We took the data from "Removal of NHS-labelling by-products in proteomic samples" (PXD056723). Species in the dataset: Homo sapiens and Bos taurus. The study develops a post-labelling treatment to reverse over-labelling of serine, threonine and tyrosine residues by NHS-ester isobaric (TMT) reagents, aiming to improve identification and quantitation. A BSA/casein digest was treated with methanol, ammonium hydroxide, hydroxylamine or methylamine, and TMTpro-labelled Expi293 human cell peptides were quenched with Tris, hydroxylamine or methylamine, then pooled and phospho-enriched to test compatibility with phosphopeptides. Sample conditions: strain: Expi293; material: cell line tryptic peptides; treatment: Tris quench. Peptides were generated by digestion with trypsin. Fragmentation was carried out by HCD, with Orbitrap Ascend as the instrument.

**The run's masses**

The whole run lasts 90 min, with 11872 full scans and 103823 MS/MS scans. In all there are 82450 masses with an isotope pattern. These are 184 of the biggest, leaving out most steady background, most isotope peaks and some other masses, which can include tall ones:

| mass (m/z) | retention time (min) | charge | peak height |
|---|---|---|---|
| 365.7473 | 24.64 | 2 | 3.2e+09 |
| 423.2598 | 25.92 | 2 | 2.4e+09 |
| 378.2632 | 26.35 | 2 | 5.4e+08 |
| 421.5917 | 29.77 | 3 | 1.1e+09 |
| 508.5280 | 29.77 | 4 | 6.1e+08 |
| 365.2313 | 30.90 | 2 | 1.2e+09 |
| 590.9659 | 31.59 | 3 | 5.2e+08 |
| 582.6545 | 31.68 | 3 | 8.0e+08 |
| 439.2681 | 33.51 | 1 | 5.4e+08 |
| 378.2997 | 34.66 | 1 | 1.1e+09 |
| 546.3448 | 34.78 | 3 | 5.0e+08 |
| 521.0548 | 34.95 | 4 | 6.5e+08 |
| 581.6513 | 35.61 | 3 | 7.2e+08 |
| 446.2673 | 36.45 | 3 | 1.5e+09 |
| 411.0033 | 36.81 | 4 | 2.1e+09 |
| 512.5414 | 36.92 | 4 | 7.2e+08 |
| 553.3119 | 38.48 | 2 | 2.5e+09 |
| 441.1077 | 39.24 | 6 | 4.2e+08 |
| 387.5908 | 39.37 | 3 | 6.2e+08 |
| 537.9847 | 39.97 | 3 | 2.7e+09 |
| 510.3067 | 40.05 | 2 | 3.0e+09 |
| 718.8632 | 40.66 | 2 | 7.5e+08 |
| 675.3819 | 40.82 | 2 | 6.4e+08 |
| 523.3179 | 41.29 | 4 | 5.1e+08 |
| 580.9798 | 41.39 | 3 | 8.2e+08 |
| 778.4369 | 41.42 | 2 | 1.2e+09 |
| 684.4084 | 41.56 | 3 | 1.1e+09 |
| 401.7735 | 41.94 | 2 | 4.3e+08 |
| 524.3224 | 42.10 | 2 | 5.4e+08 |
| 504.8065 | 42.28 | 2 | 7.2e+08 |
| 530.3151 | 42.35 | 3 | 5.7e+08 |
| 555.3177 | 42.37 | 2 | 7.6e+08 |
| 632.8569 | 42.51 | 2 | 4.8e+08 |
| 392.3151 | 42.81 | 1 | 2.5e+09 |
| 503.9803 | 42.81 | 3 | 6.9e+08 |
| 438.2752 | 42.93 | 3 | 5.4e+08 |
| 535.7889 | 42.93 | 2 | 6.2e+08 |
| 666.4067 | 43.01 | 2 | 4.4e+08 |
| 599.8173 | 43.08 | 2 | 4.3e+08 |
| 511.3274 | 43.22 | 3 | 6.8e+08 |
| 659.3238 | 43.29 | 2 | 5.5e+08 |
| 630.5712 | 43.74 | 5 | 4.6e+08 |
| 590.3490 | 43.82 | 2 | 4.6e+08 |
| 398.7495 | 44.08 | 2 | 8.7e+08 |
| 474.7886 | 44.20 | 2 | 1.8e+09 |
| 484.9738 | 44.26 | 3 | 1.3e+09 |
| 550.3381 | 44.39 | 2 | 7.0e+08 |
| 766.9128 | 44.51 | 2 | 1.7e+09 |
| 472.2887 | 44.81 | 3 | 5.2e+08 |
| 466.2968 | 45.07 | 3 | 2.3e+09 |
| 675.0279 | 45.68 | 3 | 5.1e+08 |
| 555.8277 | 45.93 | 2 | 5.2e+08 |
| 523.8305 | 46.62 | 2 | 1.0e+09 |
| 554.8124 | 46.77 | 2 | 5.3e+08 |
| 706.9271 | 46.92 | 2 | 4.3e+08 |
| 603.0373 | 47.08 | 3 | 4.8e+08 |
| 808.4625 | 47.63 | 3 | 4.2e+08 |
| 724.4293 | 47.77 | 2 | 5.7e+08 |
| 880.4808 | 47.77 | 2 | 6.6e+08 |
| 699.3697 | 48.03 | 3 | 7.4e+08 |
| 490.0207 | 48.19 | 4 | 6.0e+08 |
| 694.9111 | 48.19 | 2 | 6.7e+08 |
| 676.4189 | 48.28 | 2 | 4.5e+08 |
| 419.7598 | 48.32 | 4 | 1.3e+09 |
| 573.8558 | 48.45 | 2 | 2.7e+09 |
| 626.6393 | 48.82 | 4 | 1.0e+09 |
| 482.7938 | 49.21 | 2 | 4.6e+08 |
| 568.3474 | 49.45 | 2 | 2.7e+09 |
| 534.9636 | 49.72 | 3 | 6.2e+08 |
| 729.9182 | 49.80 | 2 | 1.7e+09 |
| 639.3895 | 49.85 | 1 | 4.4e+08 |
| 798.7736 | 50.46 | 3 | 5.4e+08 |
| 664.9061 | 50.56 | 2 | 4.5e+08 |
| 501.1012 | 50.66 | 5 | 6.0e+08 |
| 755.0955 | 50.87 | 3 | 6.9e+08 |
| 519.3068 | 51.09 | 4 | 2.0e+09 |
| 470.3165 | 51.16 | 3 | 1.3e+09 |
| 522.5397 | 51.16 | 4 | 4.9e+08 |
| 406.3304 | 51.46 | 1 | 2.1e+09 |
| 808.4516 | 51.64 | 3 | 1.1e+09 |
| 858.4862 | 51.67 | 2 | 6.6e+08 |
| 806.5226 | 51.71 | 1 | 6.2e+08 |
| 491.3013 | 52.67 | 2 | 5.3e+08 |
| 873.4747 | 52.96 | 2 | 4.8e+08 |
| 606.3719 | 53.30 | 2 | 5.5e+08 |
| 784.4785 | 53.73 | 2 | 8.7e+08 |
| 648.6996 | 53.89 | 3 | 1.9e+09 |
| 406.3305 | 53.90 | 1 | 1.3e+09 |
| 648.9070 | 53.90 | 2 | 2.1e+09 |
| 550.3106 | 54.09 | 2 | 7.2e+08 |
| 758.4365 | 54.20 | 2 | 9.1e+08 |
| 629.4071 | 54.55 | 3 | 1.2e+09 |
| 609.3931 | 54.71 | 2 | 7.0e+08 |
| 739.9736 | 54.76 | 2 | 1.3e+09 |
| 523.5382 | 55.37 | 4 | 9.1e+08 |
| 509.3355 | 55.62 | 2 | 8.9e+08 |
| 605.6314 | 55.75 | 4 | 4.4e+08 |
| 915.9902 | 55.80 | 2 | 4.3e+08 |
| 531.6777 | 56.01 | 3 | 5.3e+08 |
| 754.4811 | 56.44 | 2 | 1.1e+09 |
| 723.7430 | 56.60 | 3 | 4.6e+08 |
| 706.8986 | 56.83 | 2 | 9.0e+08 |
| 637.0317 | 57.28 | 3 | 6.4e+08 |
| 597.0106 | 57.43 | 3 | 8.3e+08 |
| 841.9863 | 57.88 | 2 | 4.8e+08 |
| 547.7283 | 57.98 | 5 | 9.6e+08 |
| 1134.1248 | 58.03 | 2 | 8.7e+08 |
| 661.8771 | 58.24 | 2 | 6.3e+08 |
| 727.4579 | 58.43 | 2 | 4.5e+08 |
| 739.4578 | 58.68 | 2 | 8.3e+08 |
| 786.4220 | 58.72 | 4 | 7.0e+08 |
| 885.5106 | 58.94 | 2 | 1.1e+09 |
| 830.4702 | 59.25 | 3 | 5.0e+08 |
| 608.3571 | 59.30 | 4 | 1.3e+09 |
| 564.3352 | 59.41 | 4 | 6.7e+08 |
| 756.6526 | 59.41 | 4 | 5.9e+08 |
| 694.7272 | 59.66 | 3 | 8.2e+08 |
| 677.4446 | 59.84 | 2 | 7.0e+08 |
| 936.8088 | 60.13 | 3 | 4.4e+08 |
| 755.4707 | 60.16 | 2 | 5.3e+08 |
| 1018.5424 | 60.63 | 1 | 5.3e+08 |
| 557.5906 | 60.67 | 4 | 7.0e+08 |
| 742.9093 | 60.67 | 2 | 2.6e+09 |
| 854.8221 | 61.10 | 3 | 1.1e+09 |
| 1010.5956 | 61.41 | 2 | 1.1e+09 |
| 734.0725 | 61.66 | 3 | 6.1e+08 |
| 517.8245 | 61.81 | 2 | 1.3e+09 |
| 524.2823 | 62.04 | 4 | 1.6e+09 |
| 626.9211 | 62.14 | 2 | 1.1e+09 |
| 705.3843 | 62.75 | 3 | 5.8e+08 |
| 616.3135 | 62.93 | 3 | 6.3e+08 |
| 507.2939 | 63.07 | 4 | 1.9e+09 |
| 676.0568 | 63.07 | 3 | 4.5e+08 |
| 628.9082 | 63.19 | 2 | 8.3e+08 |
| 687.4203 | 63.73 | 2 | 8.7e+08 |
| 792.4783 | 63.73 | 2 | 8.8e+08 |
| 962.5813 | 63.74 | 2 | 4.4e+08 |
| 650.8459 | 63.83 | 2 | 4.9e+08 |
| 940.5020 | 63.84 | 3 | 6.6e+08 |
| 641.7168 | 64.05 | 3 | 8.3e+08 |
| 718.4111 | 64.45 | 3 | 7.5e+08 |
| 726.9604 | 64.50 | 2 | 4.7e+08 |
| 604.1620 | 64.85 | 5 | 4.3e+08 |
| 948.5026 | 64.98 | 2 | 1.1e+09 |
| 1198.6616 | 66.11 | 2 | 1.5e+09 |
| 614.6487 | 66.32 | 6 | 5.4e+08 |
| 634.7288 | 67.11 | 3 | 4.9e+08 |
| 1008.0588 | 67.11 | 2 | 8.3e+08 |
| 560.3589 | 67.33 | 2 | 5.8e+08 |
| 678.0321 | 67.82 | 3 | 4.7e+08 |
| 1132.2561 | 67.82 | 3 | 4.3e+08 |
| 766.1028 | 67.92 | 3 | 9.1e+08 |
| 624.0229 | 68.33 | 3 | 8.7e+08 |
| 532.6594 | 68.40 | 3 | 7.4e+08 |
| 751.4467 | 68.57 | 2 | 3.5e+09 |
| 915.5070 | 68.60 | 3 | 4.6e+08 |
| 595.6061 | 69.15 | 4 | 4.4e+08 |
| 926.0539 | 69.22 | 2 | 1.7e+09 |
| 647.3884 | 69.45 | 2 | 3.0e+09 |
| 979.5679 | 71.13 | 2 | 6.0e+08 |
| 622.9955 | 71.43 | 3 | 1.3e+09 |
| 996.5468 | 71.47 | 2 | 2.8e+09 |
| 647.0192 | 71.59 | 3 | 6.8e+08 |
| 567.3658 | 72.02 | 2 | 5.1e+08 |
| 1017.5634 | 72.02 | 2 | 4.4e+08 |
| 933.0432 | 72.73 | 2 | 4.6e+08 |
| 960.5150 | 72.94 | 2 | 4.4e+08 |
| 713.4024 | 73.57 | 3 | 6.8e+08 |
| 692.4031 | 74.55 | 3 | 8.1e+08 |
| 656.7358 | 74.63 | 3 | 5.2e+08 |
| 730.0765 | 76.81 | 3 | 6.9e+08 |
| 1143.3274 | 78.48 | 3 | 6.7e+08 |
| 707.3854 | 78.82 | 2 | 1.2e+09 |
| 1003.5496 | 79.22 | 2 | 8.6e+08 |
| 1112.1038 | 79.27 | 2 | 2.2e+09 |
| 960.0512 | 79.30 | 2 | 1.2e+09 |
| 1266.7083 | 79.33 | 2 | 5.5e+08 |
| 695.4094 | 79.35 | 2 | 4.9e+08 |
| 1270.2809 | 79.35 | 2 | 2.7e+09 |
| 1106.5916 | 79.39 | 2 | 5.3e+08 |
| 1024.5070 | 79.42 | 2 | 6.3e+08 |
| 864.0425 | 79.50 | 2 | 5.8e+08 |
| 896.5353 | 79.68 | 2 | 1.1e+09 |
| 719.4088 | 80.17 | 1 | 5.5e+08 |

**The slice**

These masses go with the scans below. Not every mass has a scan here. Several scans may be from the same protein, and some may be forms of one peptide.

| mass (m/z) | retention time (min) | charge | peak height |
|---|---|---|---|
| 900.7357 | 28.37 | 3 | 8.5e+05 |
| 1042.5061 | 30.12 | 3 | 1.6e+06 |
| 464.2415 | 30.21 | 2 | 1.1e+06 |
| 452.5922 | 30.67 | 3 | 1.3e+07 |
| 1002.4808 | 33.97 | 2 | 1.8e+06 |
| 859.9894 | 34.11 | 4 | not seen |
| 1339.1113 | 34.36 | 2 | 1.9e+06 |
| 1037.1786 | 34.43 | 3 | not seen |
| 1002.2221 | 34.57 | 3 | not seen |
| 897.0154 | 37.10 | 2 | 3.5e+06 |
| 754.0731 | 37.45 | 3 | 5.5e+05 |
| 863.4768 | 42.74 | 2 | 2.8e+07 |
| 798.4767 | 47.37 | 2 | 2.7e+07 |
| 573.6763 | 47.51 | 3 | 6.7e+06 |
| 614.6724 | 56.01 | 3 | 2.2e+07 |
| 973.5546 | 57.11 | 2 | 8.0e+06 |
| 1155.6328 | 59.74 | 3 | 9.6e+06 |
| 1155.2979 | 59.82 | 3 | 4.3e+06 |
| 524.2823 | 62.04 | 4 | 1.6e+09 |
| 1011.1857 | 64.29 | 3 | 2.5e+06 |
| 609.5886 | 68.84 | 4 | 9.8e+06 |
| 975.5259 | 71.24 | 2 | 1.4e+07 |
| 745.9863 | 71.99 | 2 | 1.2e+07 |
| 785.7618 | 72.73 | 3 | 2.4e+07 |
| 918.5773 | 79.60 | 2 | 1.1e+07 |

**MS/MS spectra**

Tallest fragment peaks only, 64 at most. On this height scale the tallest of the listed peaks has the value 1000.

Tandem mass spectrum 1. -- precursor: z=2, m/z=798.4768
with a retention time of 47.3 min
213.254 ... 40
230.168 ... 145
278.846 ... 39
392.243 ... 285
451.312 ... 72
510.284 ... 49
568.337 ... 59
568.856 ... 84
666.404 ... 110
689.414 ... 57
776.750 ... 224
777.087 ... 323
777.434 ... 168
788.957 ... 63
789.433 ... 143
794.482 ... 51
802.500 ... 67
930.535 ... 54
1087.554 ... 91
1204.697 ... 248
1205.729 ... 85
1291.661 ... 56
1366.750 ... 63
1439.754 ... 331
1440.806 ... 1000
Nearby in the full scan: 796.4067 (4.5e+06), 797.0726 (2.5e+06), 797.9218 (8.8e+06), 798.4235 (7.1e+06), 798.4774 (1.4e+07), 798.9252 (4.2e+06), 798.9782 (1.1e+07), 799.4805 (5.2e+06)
Shortlist:
- (tmtpro)-SPSLLQSGAK(tmtpro) (confidence 0.99)
What each peak is:
b1	392.243
y9	1204.697
y5-NH3	777.434
y4	666.404
y1	451.312
b5	802.500
b4	689.414
b6	930.535
y5	794.482

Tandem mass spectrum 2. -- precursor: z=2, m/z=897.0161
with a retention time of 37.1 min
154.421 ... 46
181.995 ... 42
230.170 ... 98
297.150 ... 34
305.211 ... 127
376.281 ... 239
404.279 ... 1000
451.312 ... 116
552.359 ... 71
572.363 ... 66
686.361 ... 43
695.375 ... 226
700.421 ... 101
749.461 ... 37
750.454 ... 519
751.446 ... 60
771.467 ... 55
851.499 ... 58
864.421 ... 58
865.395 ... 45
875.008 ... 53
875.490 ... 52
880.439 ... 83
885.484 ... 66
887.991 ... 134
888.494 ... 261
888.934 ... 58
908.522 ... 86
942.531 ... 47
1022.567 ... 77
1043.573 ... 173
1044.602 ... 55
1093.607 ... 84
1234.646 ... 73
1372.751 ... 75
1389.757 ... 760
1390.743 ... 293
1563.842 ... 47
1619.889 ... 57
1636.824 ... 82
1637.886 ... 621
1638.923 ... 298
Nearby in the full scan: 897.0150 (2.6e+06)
Shortlist:
- (tmtpro)-VPAQANGTPTTK(tmtpro) (confidence 0.99)
What each peak is:
b1	404.279
y11	1389.757
y4	750.454
parent-NH3^2+	888.494
a1	376.281
y11^2+	695.375
b8	1043.573
parent-H2O^2+	887.991
intact tag	305.211
y1	451.312
b4	700.421
y6	908.522
y8	1093.607
y7	1022.567
y11-NH3	1372.751
y2	552.359
b6	885.484
b3	572.363
y5	851.499
b5	771.467
b7	942.531
y11-H2O^2+	686.361
int. PAQ	297.150

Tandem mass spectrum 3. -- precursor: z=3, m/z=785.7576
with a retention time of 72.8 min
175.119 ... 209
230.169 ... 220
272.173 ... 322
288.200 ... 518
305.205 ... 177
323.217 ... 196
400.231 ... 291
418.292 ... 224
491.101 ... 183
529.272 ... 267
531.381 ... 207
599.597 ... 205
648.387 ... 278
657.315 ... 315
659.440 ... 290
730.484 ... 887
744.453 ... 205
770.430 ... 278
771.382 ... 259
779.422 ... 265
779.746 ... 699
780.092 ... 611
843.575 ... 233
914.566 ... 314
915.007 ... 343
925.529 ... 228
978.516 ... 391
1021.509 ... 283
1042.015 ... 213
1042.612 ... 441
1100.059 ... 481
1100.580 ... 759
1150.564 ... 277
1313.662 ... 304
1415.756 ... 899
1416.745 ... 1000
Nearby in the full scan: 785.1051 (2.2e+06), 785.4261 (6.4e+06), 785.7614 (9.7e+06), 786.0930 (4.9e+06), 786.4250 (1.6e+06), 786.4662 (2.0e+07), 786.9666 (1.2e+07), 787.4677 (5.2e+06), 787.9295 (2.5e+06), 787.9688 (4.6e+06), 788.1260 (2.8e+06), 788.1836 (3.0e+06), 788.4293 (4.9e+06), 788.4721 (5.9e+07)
Shortlist:
- (tmtpro)-LLQALAQYQ(deam)NHLQEQPR (confidence 0.80)
- (tmtpro)-LLQALAQYQN(deam)HLQEQPR (confidence 0.10)
- (tmtpro)-LLQALAQYQNHLQ(deam)EQPR (confidence 0.05)
What each peak is (best match):
b4	730.484
parent-H2O^3+	779.746
parent-NH3^3+	780.092
b14^2+	978.516
y2	272.173
y10^2+	657.315
y3	400.231
b3	659.440
y8	1021.509
y6	770.430
y9	1150.564
y4	529.272
b5	843.575
b1	418.292
y1	175.119
b2	531.381

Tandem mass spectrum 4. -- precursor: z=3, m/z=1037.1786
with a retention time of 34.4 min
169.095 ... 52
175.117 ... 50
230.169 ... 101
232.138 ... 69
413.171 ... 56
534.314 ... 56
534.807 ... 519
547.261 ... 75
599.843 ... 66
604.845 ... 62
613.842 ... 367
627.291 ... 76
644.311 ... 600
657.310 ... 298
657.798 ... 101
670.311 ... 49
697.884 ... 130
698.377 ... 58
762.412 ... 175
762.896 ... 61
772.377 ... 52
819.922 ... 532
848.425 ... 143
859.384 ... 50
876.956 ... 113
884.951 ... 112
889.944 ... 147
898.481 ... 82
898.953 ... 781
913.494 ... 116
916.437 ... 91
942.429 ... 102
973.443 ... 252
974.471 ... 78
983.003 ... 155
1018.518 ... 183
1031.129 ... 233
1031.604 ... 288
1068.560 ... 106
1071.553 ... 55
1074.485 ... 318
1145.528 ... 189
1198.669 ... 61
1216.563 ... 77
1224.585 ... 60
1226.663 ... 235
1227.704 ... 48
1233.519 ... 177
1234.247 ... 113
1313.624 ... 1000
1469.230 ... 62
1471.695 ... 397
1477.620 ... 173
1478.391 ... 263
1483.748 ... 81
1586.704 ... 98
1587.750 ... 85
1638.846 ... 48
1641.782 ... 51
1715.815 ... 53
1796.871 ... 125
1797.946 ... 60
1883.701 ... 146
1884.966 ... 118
Shortlist:
- (tmtpro)-K(tmtpro)SEDGTPAEDGTPAATGGSQPPSMGR (confidence 0.99)
What each peak is:
y14	1313.624
b12^2+	898.953
y6	644.311
b10^2+	819.922
b4^2+	534.807
y16	1471.695
b6^2+	613.842
y11	1074.485
y14^2+	657.310
y10	973.443
b6	1226.663
y12	1145.528
b15^2+	1018.518
b9^2+	762.412
b14^2+	983.003
b12-H2O^2+	889.944
b11^2+	848.425
b8^2+	697.884
b12	1796.871
y20^2+	942.429
y17	1586.704
y9	916.437
b14-NH3^2+	974.471
y13	1216.563
y6-NH3	627.291
y5	547.261
y2	232.138
b6-H2O^2+	604.845
b20-H2O^2+	1224.585
y7	772.377
int. PA	169.095
y1	175.117
b10	1638.846

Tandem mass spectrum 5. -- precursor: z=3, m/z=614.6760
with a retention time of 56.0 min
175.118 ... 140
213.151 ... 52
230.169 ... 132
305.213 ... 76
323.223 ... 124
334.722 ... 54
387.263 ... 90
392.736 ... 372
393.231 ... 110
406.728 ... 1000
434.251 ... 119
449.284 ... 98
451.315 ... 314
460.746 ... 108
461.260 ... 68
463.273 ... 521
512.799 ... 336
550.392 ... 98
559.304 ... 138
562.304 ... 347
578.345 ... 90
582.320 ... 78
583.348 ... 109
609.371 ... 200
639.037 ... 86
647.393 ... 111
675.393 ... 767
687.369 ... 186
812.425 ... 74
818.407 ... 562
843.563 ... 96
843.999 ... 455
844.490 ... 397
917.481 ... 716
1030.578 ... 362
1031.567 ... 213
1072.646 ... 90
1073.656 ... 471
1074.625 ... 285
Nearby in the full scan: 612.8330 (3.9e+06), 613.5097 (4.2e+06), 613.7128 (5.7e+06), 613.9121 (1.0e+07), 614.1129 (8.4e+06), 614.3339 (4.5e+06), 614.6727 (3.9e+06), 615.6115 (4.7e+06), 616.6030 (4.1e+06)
Shortlist:
- (tmtpro)-EQLHLVMQGDVIR (confidence 0.99)
What each peak is:
b4^2+	406.728
b3	675.393
y8	917.481
y7	818.407
b5^2+	463.273
y9	1030.578
b2	562.304
b6^2+	512.799
y6	687.369
y1	175.118
y5	559.304
b1	434.251
a3	647.393
y3	387.263
intact tag	305.213

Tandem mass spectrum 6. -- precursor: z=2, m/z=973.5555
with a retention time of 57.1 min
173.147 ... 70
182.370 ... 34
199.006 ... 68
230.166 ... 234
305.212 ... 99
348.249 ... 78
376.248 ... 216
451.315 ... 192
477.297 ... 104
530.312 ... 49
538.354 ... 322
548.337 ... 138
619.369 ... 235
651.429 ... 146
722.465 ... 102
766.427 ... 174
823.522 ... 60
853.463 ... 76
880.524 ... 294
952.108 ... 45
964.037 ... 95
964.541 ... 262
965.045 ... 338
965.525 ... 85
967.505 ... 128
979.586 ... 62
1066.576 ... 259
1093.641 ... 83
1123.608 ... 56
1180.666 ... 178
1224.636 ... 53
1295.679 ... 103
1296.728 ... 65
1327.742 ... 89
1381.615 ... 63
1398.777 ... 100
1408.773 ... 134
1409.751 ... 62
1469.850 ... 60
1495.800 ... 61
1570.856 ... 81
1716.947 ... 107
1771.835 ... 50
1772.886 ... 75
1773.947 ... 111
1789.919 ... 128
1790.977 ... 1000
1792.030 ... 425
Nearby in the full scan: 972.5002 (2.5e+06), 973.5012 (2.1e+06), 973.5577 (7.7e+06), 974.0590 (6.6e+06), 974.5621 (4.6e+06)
Shortlist:
- (tmtpro)-ATAAFSNVGTAISK(tmtpro) (confidence 0.99)
What each peak is:
parent-NH3^2+	965.045
y2	538.354
y6	880.524
parent-H2O^2+	964.541
b8	1066.576
b4	619.369
b1	376.248
y1	451.315
y9	1180.666
b5	766.427
y3	651.429
b3	548.337
b12	1408.773
b7	967.505
b2	477.297
b11	1295.679
y4	722.465
y11	1398.777
intact tag	305.212
y10	1327.742
y8	1093.641
y13	1570.856
a1	348.249
b6	853.463
y7	979.586
b13	1495.800
y5	823.522
b9	1123.608
b10	1224.636
b3-H2O	530.312

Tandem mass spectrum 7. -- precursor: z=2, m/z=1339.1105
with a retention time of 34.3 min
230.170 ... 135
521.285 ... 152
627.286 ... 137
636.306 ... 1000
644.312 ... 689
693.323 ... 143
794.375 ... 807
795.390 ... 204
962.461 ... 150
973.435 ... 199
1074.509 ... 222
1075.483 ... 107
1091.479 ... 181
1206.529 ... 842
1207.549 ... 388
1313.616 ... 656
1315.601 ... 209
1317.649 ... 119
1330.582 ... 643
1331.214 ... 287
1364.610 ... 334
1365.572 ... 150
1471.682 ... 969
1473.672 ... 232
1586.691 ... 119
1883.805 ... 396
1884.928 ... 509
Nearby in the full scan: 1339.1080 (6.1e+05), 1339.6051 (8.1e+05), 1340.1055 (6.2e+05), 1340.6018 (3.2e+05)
Against scan 4, the neutral mass is about 432.31 Da lighter. Shared peaks include that scan's y6, y10, y11, y14, y16 and y17. Moved by the same mass: scan 4's b10 to 1206.529 (b9 here).
Shortlist:
- (tmtpro)-SEDGTPAEDGTPAATGGSQPPSMGR (confidence 0.90)
What each peak is:
b3	636.306
y16	1471.682
b9	1206.529
b5	794.375
y6	644.312
y14	1313.616
parent-NH3^2+	1330.582
y20	1883.805
b11	1364.610
y11	1074.509
y10	973.435
b2	521.285
b7	962.461
b4	693.323
y6-NH3	627.286
y17	1586.691

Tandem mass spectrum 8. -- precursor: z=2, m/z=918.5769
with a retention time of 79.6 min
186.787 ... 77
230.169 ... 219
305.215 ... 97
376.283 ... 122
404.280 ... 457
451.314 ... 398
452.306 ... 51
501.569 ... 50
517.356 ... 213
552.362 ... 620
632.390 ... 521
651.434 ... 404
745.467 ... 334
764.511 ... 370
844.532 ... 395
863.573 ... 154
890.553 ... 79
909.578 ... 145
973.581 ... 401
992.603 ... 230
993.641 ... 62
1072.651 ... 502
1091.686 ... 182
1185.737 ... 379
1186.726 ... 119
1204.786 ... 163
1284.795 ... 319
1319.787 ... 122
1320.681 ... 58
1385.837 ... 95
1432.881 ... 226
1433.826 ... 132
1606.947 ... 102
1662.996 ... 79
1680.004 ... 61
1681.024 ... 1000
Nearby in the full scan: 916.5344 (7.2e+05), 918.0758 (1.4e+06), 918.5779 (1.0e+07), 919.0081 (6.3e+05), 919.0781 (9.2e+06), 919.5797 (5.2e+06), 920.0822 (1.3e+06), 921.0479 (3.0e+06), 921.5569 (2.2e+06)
Shortlist:
- (tmtpro)-VLDLVEVLVTK(tmtpro) (confidence 0.99)
What each peak is:
y2	552.362
b3	632.390
b7	1072.651
b1	404.280
y3	651.434
b6	973.581
y1	451.314
b5	844.532
b8	1185.737
y4	764.511
b4	745.467
b9	1284.795
y6	992.603
y10	1432.881
b2	517.356
y7	1091.686
y8	1204.786
y5	863.573
parent-H2O^2+	909.578
y9	1319.787
a1	376.283
b10	1385.837

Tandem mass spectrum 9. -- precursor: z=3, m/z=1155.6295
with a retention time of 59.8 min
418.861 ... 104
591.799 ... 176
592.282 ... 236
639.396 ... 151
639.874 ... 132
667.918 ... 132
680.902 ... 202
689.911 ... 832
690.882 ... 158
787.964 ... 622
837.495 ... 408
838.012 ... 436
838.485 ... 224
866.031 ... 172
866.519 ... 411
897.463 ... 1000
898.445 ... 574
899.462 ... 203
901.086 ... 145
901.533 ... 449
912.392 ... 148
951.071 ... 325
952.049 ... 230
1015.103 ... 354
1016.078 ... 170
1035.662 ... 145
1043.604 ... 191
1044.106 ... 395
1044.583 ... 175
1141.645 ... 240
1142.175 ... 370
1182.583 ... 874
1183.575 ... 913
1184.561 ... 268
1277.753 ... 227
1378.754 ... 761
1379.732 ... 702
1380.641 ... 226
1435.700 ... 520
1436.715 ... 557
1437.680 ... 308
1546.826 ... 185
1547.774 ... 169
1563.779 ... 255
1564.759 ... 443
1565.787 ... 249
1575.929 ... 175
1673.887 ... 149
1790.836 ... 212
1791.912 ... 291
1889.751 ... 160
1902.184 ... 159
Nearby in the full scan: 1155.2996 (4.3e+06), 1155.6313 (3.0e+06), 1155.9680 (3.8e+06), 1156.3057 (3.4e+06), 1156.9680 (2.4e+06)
Shortlist:
- (tmtpro)-K(tmtpro)AVQGGGATPVVGAVQGPVPGMPPMTQAPR picked at isotope +1 (confidence 0.35)
- (tmtpro)-K(tmtpro)AVQGGGATPVVGAVQGPVPGMPPMTQ(deam)APR (confidence 0.20)
- (tmtpro)-K(tmtpro)AVQGGGATPVVGAVQ(deam)GPVPGMPPMTQAPR (confidence 0.20)
- something else (confidence 0.25)
What each peak is (best match):
y8	897.463
y11	1182.583
b9^2+	689.911
b11^2+	787.964
y14 13C	1436.715
y14	1435.700
b14^2+	901.533
b17^2+ 13C	1044.106
b16^2+	1015.103
b15^2+	951.071
y15	1563.779
b9-H2O^2+	680.902
b17^2+	1043.604
y11^2+	591.799
b13^2+	866.031
b8^2+	639.396
b4	1035.662

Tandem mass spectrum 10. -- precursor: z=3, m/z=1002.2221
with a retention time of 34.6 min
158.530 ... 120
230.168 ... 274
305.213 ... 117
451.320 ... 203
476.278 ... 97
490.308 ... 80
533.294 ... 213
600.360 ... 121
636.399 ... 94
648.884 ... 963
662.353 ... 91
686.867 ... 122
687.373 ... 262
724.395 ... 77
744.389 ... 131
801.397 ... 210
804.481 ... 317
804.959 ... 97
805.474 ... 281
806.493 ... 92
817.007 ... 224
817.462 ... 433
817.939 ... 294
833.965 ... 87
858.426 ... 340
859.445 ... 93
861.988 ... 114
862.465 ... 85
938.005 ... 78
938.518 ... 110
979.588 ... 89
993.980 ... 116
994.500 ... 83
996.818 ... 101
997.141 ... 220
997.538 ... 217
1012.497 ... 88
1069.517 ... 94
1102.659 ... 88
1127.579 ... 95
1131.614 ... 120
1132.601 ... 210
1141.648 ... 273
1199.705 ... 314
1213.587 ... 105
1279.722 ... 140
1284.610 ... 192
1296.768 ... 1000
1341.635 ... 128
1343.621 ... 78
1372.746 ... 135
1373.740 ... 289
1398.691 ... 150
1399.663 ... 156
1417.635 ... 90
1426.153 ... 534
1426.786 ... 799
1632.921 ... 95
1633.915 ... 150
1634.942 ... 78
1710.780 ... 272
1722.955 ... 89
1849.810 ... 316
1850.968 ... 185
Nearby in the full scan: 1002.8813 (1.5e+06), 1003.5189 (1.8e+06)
Shortlist:
- (tmtpro)-NQK(tmtpro)PSQVNGAPGSPTEPAGQK(tmtpro) (confidence 0.90)
What each peak is:
y5	804.481
y1	451.320
b10 13C	1633.915
y11	1372.746
y11^2+	686.867
y8	1131.614
intact tag	305.213
b10	1632.921
y3	636.399
b3^2+	490.308
Likely interfering peptide: (tmtpro)-GGGGPGGGGPGGGSAGGPSQPPGGGGPGIRK(tmtpro), charge 3, m/z 1002.85; its peaks: b3 476.278, b4 533.294, b6 687.373, b7 744.389, b9 858.426, y9 1102.659, y10 1199.705, b15 1284.610, y11 1296.768, b16 1341.635, y16 1722.955

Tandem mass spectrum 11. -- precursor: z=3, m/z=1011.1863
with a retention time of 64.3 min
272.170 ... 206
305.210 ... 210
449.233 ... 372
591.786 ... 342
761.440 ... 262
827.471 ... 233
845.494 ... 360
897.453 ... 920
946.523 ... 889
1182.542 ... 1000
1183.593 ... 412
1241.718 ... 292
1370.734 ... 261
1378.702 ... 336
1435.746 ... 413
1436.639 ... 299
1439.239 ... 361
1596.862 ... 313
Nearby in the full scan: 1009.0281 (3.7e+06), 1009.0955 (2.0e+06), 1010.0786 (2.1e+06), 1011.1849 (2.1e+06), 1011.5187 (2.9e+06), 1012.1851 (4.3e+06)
Shortlist:
- (tmtpro)-AVQGGGATPVVGAVQGPVPGMPPMTQAPR (confidence 0.90)
What each peak is:
y8	897.453
b8	946.523
y14	1435.746
y8^2+	449.233
b7	845.494
y11^2+	591.786
y13	1378.702
b11	1241.718
b7-H2O	827.471
y2	272.170

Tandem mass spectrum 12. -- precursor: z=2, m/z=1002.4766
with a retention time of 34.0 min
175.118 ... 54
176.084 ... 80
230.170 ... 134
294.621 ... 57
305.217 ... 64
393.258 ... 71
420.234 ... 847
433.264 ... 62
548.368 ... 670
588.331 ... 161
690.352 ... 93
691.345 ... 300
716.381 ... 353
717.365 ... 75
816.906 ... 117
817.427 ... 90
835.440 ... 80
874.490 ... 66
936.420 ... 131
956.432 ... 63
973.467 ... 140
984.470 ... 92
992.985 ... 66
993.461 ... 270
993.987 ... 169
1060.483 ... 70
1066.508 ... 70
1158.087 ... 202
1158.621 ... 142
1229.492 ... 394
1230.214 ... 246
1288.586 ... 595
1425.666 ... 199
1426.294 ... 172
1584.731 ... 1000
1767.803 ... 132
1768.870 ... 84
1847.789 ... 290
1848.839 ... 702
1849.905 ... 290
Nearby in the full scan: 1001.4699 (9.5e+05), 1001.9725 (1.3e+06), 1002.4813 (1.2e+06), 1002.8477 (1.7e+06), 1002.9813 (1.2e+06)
Shortlist:
- (tmtpro)-DPAQPMSPGEATQSGAR (confidence 0.90)
What each peak is:
y16	1584.731
b1	420.234
y13	1288.586
b4	716.381
parent-H2O^2+	993.461
parent-NH3^2+	993.987
b3	588.331
y10	973.467
y7	690.352
y11	1060.483
y10-NH3	956.432
y1	175.118

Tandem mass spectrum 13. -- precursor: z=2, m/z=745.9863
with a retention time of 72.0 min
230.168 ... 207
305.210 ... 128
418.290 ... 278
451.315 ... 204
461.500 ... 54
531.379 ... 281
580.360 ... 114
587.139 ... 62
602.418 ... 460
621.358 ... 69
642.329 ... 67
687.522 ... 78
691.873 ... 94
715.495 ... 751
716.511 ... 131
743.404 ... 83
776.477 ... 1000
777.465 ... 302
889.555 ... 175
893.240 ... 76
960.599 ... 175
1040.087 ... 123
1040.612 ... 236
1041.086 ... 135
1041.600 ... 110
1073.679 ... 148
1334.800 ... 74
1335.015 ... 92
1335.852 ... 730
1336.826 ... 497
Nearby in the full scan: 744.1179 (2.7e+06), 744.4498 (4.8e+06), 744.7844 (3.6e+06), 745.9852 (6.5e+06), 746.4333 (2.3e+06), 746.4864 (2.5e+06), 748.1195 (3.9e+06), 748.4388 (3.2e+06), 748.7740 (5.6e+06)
Shortlist:
- (tmtpro)-LLAIPVEK(tmtpro) (confidence 0.99)
What each peak is:
y4	776.477
b4	715.495
b3	602.418
b2	531.379
b1	418.290
y1	451.315
y6	960.599
y5	889.555
y7	1073.679
intact tag	305.210
y2	580.360

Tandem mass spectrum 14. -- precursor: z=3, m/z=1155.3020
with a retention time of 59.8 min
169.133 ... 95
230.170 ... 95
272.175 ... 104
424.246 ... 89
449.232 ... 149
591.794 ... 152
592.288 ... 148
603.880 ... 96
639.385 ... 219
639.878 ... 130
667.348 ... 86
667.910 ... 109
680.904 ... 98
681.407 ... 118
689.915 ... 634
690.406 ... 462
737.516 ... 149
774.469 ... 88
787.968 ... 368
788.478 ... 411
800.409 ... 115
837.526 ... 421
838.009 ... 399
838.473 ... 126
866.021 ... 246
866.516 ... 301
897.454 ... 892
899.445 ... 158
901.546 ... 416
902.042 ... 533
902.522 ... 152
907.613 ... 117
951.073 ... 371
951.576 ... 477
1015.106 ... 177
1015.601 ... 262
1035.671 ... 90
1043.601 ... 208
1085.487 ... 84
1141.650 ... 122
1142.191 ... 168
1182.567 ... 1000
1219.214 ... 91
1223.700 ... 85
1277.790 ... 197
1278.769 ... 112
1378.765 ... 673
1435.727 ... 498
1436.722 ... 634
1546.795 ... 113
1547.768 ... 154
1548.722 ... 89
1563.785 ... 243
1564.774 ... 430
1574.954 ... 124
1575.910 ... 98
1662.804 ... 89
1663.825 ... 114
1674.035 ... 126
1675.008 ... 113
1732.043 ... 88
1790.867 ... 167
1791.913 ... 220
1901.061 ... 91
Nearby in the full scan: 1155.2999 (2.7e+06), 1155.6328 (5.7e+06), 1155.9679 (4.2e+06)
Relative to scan 11, the neutral mass is about 432.35 Da heavier. Shared peaks include that scan's y2, y8, y8^2+, y11^2+ and y14. Moved by the same mass: scan 11's b11 to 1674.035 (b12 here).
Shortlist:
- (tmtpro)-K(tmtpro)AVQGGGATPVVGAVQGPVPGMPPMTQAPR (confidence 0.99)
What each peak is:
y11	1182.567
y8	897.454
y14 13C	1436.722
b9^2+	689.915
b14^2+ 13C	902.042
y14	1435.727
b15^2+ 13C	951.576
b12^2+	837.526
b14^2+	901.546
b15^2+	951.073
b11^2+	787.968
b13^2+ 13C	866.516
b16^2+ 13C	1015.601
b13^2+	866.021
y15	1563.785
b8^2+	639.385
b17^2+	1043.601
b8	1277.790
b16^2+	1015.106
y11^2+	591.794
y8^2+	449.232
b1	737.516
b12	1674.035
b11	1574.954
b9-NH3^2+	681.407
b3	907.613
y7	800.409
y2	272.175
b9-H2O^2+	680.904
b7^2+	603.880
b4	1035.671

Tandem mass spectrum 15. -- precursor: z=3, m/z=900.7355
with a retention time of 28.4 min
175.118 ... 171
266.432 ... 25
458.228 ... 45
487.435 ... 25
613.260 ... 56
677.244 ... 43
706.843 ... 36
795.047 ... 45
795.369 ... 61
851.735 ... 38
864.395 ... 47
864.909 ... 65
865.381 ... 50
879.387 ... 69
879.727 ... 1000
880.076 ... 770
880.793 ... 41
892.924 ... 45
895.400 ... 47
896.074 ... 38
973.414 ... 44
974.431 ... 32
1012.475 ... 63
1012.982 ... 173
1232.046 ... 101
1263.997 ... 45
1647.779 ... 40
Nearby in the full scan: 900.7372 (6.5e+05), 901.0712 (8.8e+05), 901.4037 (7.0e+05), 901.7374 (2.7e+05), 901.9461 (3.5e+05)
Shortlist:
- (ac)-M(ox)ESRDPAQPMSPGEATQSGARPADR (confidence 0.60)
- something else (confidence 0.40)
What each peak is:
y1	175.118
y20^2+	1012.475
y17^2+	864.395
y4	458.228
b8	973.414
b5	677.244
y14^2+	706.843

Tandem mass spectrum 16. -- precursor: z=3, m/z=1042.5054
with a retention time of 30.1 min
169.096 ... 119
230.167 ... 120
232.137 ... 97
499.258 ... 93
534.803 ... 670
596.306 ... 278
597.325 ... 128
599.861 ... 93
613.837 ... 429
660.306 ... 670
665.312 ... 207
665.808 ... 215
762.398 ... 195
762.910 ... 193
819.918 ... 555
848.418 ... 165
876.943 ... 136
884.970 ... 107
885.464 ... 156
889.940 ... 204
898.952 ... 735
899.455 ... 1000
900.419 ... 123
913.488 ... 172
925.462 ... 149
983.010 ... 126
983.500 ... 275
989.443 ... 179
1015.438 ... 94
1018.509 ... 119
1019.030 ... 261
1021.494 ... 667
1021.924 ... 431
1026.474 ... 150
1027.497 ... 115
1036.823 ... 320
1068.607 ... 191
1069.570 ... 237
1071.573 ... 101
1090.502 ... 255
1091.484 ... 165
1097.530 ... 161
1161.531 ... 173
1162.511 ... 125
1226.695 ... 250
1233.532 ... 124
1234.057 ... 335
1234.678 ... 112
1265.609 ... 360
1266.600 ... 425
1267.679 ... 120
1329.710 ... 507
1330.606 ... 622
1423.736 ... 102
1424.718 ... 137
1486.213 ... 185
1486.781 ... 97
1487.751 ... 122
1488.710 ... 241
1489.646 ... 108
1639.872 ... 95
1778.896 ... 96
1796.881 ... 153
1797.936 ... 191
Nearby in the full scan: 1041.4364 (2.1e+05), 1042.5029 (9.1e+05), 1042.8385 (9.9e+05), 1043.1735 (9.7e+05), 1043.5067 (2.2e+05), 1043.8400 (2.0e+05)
Relative to scan 4, this peptide measures about 15.98 Da heavier. Shared peaks include scan 4's b9^2+, b10^2+, b11^2+, b12, b12^2+, b14^2+, b15^2+ and y2. Shifted by that mass, divided by the ion's charge: that scan's y6 to 660.306, y10 to 989.443, y12 to 1161.531, y14^2+ to 665.312.
Shortlist:
- (tmtpro)-K(tmtpro)SEDGTPAEDGTPAATGGSQPPSM(ox)GR (confidence 0.90)
What each peak is:
b12^2+ 13C	899.455
b12^2+	898.952
b4^2+	534.803
y6	660.306
b10^2+	819.918
b6^2+	613.837
y14-CH4SO	1265.609
parent-NH3^3+	1036.823
y6-CH4SO	596.306
y11	1090.502
b6	1226.695
y14^2+ 13C	665.808
y14^2+	665.312
b12-H2O^2+	889.940
b9^2+	762.398
b4	1068.607
y10	989.443
y12	1161.531
b11^2+	848.418
b17^2+	1097.530
b12	1796.881
b14^2+	983.010
b15^2+	1018.509
y2	232.137
b12-H2O	1778.896
y5-CH4SO	499.258

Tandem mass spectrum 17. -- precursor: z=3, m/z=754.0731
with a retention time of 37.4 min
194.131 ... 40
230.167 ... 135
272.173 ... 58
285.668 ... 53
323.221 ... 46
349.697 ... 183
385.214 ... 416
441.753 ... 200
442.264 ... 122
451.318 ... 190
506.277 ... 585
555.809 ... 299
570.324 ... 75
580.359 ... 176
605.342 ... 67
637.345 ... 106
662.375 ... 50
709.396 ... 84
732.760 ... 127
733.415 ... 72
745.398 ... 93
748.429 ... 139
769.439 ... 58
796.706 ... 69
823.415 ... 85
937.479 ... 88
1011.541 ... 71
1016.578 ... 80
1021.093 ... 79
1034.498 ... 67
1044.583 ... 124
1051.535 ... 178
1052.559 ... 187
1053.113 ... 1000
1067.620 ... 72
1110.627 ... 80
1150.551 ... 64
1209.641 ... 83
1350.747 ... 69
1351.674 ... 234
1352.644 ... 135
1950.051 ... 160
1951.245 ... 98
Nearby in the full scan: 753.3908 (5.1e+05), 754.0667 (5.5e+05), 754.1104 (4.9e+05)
Shortlist:
- (tmtpro)-HQQALEVVNNNEEK(tmtpro) (confidence 0.99)
What each peak is:
b6^2+	506.277
b4^2+	385.214
b7^2+	555.809
b5^2+	441.753
y1	451.318
b3^2+	349.697
y6	1051.535
y2	580.359
b1	442.264
y5	937.479
y3	709.396
b7	1110.627
b2	570.324
b6	1011.541
b8^2+	605.342
y6-NH3	1034.498
b4	769.439
b2^2+	285.668
b9^2+	662.375

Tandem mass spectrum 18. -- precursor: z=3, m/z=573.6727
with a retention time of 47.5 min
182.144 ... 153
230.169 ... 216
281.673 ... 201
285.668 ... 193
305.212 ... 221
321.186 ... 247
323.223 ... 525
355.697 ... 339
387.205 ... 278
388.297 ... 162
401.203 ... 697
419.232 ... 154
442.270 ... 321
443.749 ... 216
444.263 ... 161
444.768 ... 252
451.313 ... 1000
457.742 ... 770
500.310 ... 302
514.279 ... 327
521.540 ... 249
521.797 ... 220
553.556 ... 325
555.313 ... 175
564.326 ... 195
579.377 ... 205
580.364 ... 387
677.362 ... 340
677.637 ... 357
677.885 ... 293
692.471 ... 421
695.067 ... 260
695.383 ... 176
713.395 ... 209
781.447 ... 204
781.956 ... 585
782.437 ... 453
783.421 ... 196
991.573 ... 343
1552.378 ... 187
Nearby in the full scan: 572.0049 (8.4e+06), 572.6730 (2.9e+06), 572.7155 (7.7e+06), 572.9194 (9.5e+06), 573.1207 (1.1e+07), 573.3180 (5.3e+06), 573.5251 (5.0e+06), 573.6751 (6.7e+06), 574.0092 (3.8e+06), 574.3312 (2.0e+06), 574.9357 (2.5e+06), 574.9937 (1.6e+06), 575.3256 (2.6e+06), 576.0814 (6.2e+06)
Shortlist:
- (tmtpro)-HQAC(cam)LLLQK(tmtpro) (confidence 0.99)
What each peak is:
y1	451.313
b5^2+	457.742
b4^2+	401.203
b6^2+	514.279
b1	442.270
int. C(cam)LL	387.205
b3^2+	321.186
intact tag	305.212
y2	579.377
y2-NH3^2+	281.673
b2^2+	285.668

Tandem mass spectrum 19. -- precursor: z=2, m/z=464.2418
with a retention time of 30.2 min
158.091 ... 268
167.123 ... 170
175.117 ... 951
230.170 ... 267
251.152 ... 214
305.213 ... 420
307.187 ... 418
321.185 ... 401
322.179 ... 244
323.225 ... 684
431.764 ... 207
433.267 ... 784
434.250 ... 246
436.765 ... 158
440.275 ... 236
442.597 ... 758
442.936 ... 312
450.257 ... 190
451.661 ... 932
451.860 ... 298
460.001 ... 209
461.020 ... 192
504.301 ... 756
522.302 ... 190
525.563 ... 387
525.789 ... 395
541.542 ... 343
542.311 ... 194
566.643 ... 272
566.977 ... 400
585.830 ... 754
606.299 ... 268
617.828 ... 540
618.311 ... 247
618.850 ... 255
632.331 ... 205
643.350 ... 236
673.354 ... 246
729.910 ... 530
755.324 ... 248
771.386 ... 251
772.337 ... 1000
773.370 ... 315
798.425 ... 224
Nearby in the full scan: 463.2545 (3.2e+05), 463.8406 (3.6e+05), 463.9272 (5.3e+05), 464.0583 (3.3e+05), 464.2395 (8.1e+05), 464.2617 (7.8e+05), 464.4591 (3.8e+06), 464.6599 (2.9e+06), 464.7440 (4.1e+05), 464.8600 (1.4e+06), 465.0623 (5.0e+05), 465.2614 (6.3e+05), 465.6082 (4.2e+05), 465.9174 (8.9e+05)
Shortlist: not identified

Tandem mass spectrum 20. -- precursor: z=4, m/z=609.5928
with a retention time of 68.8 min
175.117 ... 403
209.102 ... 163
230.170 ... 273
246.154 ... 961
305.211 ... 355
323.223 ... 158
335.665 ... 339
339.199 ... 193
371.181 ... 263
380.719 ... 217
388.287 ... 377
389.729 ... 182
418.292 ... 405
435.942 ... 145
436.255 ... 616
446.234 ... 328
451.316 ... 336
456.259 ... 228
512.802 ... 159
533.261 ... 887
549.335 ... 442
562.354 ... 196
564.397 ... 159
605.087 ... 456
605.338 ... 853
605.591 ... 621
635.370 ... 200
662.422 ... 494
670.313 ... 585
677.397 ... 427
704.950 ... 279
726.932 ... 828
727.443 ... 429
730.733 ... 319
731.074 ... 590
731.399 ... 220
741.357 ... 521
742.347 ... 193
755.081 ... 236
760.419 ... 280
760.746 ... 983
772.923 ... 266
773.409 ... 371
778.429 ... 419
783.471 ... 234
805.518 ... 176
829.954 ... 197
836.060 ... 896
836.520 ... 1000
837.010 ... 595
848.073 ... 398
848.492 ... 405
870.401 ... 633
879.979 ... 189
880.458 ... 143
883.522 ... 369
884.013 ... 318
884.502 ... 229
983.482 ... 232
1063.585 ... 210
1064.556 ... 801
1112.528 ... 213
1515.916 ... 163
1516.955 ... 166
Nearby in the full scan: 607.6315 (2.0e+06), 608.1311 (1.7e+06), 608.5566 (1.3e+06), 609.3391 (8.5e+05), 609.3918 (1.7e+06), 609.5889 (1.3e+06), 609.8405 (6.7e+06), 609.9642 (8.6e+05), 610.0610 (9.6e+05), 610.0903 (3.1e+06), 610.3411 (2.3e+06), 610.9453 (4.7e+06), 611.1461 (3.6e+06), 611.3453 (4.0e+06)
Shortlist:
- (tmtpro)-MLQTLK(tmtpro)ELEAHSAEAR (confidence 0.99)
What each peak is:
y2	246.154
y5	533.261
parent-NH3^4+	605.338
b7^2+	726.932
y8	870.401
parent-NH3^4+ 13C	605.591
b1	436.255
b14^3+ 13C	731.074
y6	670.313
y7	741.357
b6^2+	662.422
parent-H2O^4+	605.087
b2	549.335
b3	677.397
b4	778.429
y1	175.117
b10^2+	883.522
intact tag	305.211
y6^2+	335.665
y4	446.234
b14^3+	730.733
b4-H2O	760.419
y11^2+	772.923
y7^2+	371.181
b8^2+	783.471
y9	983.482
y10	1112.528
y13^2+	879.979
int. AH	209.102

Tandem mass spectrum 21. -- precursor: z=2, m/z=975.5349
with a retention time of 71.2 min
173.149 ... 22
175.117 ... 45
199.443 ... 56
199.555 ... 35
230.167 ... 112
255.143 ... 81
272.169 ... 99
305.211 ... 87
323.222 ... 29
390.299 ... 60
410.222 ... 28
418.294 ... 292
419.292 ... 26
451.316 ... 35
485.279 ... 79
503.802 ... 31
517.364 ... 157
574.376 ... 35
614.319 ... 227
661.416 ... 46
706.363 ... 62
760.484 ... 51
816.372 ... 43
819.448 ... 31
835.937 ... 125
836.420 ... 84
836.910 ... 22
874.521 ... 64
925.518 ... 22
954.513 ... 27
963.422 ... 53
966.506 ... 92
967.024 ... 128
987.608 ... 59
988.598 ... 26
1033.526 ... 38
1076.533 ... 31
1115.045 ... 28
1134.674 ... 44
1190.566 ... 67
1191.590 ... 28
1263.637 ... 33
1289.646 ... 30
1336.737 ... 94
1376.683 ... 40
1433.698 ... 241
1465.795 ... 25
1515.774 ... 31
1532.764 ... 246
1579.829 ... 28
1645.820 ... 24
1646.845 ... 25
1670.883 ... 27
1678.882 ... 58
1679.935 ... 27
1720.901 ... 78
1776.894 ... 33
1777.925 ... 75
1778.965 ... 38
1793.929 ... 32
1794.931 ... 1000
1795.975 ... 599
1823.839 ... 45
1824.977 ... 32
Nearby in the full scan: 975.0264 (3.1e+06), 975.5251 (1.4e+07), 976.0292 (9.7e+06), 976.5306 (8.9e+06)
Shortlist:
- (tmtpro)-LVGSVNLFSDENVPR (confidence 0.90)
What each peak is:
b1	418.294
y14	1532.764
y13	1433.698
y5	614.319
b2	517.364
parent-NH3^2+	967.024
y2	272.169
b10	1336.737
parent-H2O^2+	966.506
intact tag	305.211
y2-NH3	255.143
y4	485.279
y10	1190.566
b6	874.521
a1	390.299
b7	987.608
b13	1678.882
b5	760.484
b4	661.416
y1	175.117
b8	1134.674
y7	816.372
y12	1376.683
b3	574.376
y9	1076.533
y11	1289.646
b12	1579.829
b11	1465.795

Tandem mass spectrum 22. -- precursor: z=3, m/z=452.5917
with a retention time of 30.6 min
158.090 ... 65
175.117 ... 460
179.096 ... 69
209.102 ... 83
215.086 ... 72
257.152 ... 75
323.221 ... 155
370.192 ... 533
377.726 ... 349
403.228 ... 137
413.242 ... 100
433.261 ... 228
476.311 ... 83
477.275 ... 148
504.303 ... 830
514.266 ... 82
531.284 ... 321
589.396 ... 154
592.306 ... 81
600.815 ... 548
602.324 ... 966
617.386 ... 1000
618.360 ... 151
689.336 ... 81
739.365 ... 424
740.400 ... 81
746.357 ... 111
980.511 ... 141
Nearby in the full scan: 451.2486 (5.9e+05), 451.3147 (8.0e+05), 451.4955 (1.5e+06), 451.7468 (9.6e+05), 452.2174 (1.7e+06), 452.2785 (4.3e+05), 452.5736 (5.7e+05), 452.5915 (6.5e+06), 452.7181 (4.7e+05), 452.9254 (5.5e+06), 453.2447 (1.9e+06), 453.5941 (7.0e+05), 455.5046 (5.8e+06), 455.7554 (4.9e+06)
Shortlist:
- (tmtpro)-AGALHAQVER (confidence 0.99)
What each peak is:
b4	617.386
y5	602.324
b3	504.303
y6^2+	370.192
y1	175.117
y6	739.365
b5^2+	377.726
y4	531.284
b2	433.261
a4	589.396
b7^2+	477.275
y9	980.511
y3	403.228
b6^2+	413.242
int. HA	209.102
a3	476.311
y4-NH3	514.266
y1-NH3	158.090

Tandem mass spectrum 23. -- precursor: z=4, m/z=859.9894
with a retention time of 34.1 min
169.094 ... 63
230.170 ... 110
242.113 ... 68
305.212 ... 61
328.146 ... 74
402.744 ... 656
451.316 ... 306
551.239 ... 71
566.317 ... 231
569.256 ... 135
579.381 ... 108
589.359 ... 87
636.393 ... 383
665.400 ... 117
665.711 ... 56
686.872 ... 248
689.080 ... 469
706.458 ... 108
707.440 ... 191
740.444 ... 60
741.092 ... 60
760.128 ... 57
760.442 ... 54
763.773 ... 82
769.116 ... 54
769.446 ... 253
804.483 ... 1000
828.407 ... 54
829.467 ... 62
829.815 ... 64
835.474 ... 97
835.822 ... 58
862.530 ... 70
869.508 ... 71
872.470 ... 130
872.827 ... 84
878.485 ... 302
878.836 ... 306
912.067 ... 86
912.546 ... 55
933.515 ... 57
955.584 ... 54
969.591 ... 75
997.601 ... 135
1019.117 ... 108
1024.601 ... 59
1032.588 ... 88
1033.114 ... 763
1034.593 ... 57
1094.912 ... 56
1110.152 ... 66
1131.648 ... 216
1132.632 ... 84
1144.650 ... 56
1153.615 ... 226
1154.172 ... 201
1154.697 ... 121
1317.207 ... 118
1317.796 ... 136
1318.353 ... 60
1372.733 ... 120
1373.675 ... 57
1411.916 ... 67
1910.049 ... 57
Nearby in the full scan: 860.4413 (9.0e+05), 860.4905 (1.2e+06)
Relative to scan 10, this peptide measures about 432.28 Da heavier. The peaks in common include that scan's y1, y3, y5, y11 and y11^2+. Moved by the same mass, divided by the ion's charge: that scan's b3^2+ to 706.458 (b4^2+ here).
Shortlist:
- (tmtpro)-K(tmtpro)NQK(tmtpro)PSQVNGAPGSPTEPAGQK(tmtpro) (confidence 0.99)
What each peak is:
y5	804.483
b11^2+	1033.114
y5^2+	402.744
b11^3+	689.080
y3	636.393
y1	451.316
b17^3+	878.485
b14^3+	769.446
y11^2+	686.872
y8^2+	566.317
y8	1131.648
y4	707.440
int. PGSPTE	569.256
b10^2+	997.601
y11	1372.733
b10^3+	665.400
b4^2+	706.458
y2	579.381
b16^3+	835.474
b8^2+	912.067
b7^2+	862.530
int. PGS	242.113
b4	1411.916
b13^2+	1110.152
intact tag	305.212
b13^3+	740.444
b11-NH3^2+	1024.601
y7	1034.593
y6	933.515
b14-H2O^2+	1144.650

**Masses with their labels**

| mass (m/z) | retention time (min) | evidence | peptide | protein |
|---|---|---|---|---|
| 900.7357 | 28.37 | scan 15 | (ac)-M(ox)ESRDPAQPMSPGEATQSGARPADR (uncertain) | MYBBP1A, if the peptide is right |
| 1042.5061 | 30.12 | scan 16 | (tmtpro)-K(tmtpro)SEDGTPAEDGTPAATGGSQPPSM(ox)GR | MYBBP1A |
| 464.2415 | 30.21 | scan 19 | unassigned | - |
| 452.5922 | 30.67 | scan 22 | (tmtpro)-AGALHAQVER | MYBBP1A |
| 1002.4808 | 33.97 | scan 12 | (tmtpro)-DPAQPMSPGEATQSGAR | MYBBP1A |
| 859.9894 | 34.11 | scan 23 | (tmtpro)-K(tmtpro)NQK(tmtpro)PSQVNGAPGSPTEPAGQK(tmtpro) | MYBBP1A |
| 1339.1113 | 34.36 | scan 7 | (tmtpro)-SEDGTPAEDGTPAATGGSQPPSMGR | MYBBP1A |
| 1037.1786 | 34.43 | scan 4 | (tmtpro)-K(tmtpro)SEDGTPAEDGTPAATGGSQPPSMGR | MYBBP1A |
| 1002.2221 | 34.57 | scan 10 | (tmtpro)-NQK(tmtpro)PSQVNGAPGSPTEPAGQK(tmtpro) | MYBBP1A |
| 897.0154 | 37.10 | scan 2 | (tmtpro)-VPAQANGTPTTK(tmtpro) | MYBBP1A |
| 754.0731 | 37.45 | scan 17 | (tmtpro)-HQQALEVVNNNEEK(tmtpro) | SCRN3 |
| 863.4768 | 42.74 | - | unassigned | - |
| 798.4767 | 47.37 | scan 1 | (tmtpro)-SPSLLQSGAK(tmtpro) | MYBBP1A |
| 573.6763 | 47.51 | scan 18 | (tmtpro)-HQAC(cam)LLLQK(tmtpro) | MYBBP1A |
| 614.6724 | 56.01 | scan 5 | (tmtpro)-EQLHLVMQGDVIR | MYBBP1A |
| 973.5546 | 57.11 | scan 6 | (tmtpro)-ATAAFSNVGTAISK(tmtpro) | TPD52L1 |
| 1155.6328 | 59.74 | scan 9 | (tmtpro)-K(tmtpro)AVQGGGATPVVGAVQGPVPGMPPMTQAPR picked at isotope +1 (only a guess) | SNRPA, if the peptide is right |
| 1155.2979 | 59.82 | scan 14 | (tmtpro)-K(tmtpro)AVQGGGATPVVGAVQGPVPGMPPMTQAPR | SNRPA |
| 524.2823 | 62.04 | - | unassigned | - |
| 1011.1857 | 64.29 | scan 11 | (tmtpro)-AVQGGGATPVVGAVQGPVPGMPPMTQAPR | SNRPA |
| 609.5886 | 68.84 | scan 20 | (tmtpro)-MLQTLK(tmtpro)ELEAHSAEAR | MYBBP1A |
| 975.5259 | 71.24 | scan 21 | (tmtpro)-LVGSVNLFSDENVPR | MYBBP1A |
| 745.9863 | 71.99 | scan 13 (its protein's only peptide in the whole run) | (tmtpro)-LLAIPVEK(tmtpro) | WDHD1 (rests on one peptide) |
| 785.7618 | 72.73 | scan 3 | (tmtpro)-LLQALAQYQ(deam)NHLQEQPR (site uncertain) | MYBBP1A |
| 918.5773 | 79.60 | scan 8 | (tmtpro)-VLDLVEVLVTK(tmtpro) | MYBBP1A |

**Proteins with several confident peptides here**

- Scans 1, 2, 3, 4, 5, 7, 8, 10, 12, 16, 18, 20, 21, 22 and 23: 14 peptides of Myb-binding protein 1A (MYBBP1A, Q9BQG0). These scans cover residues 5-21, 162-178, 232-246, 319-331, 576-591, 828-838, 897-906, 1028-1036, 1185-1210, 1220-1231, 1254-1275 and 1308-1317 of its 1328 residues. Scan 15 may belong here too.
- Scans 11 and 14: 2 peptides of U1 small nuclear ribonucleoprotein A (SNRPA, P09012). These scans cover residues 123-152 of its 282 residues. Scan 9 may belong here too.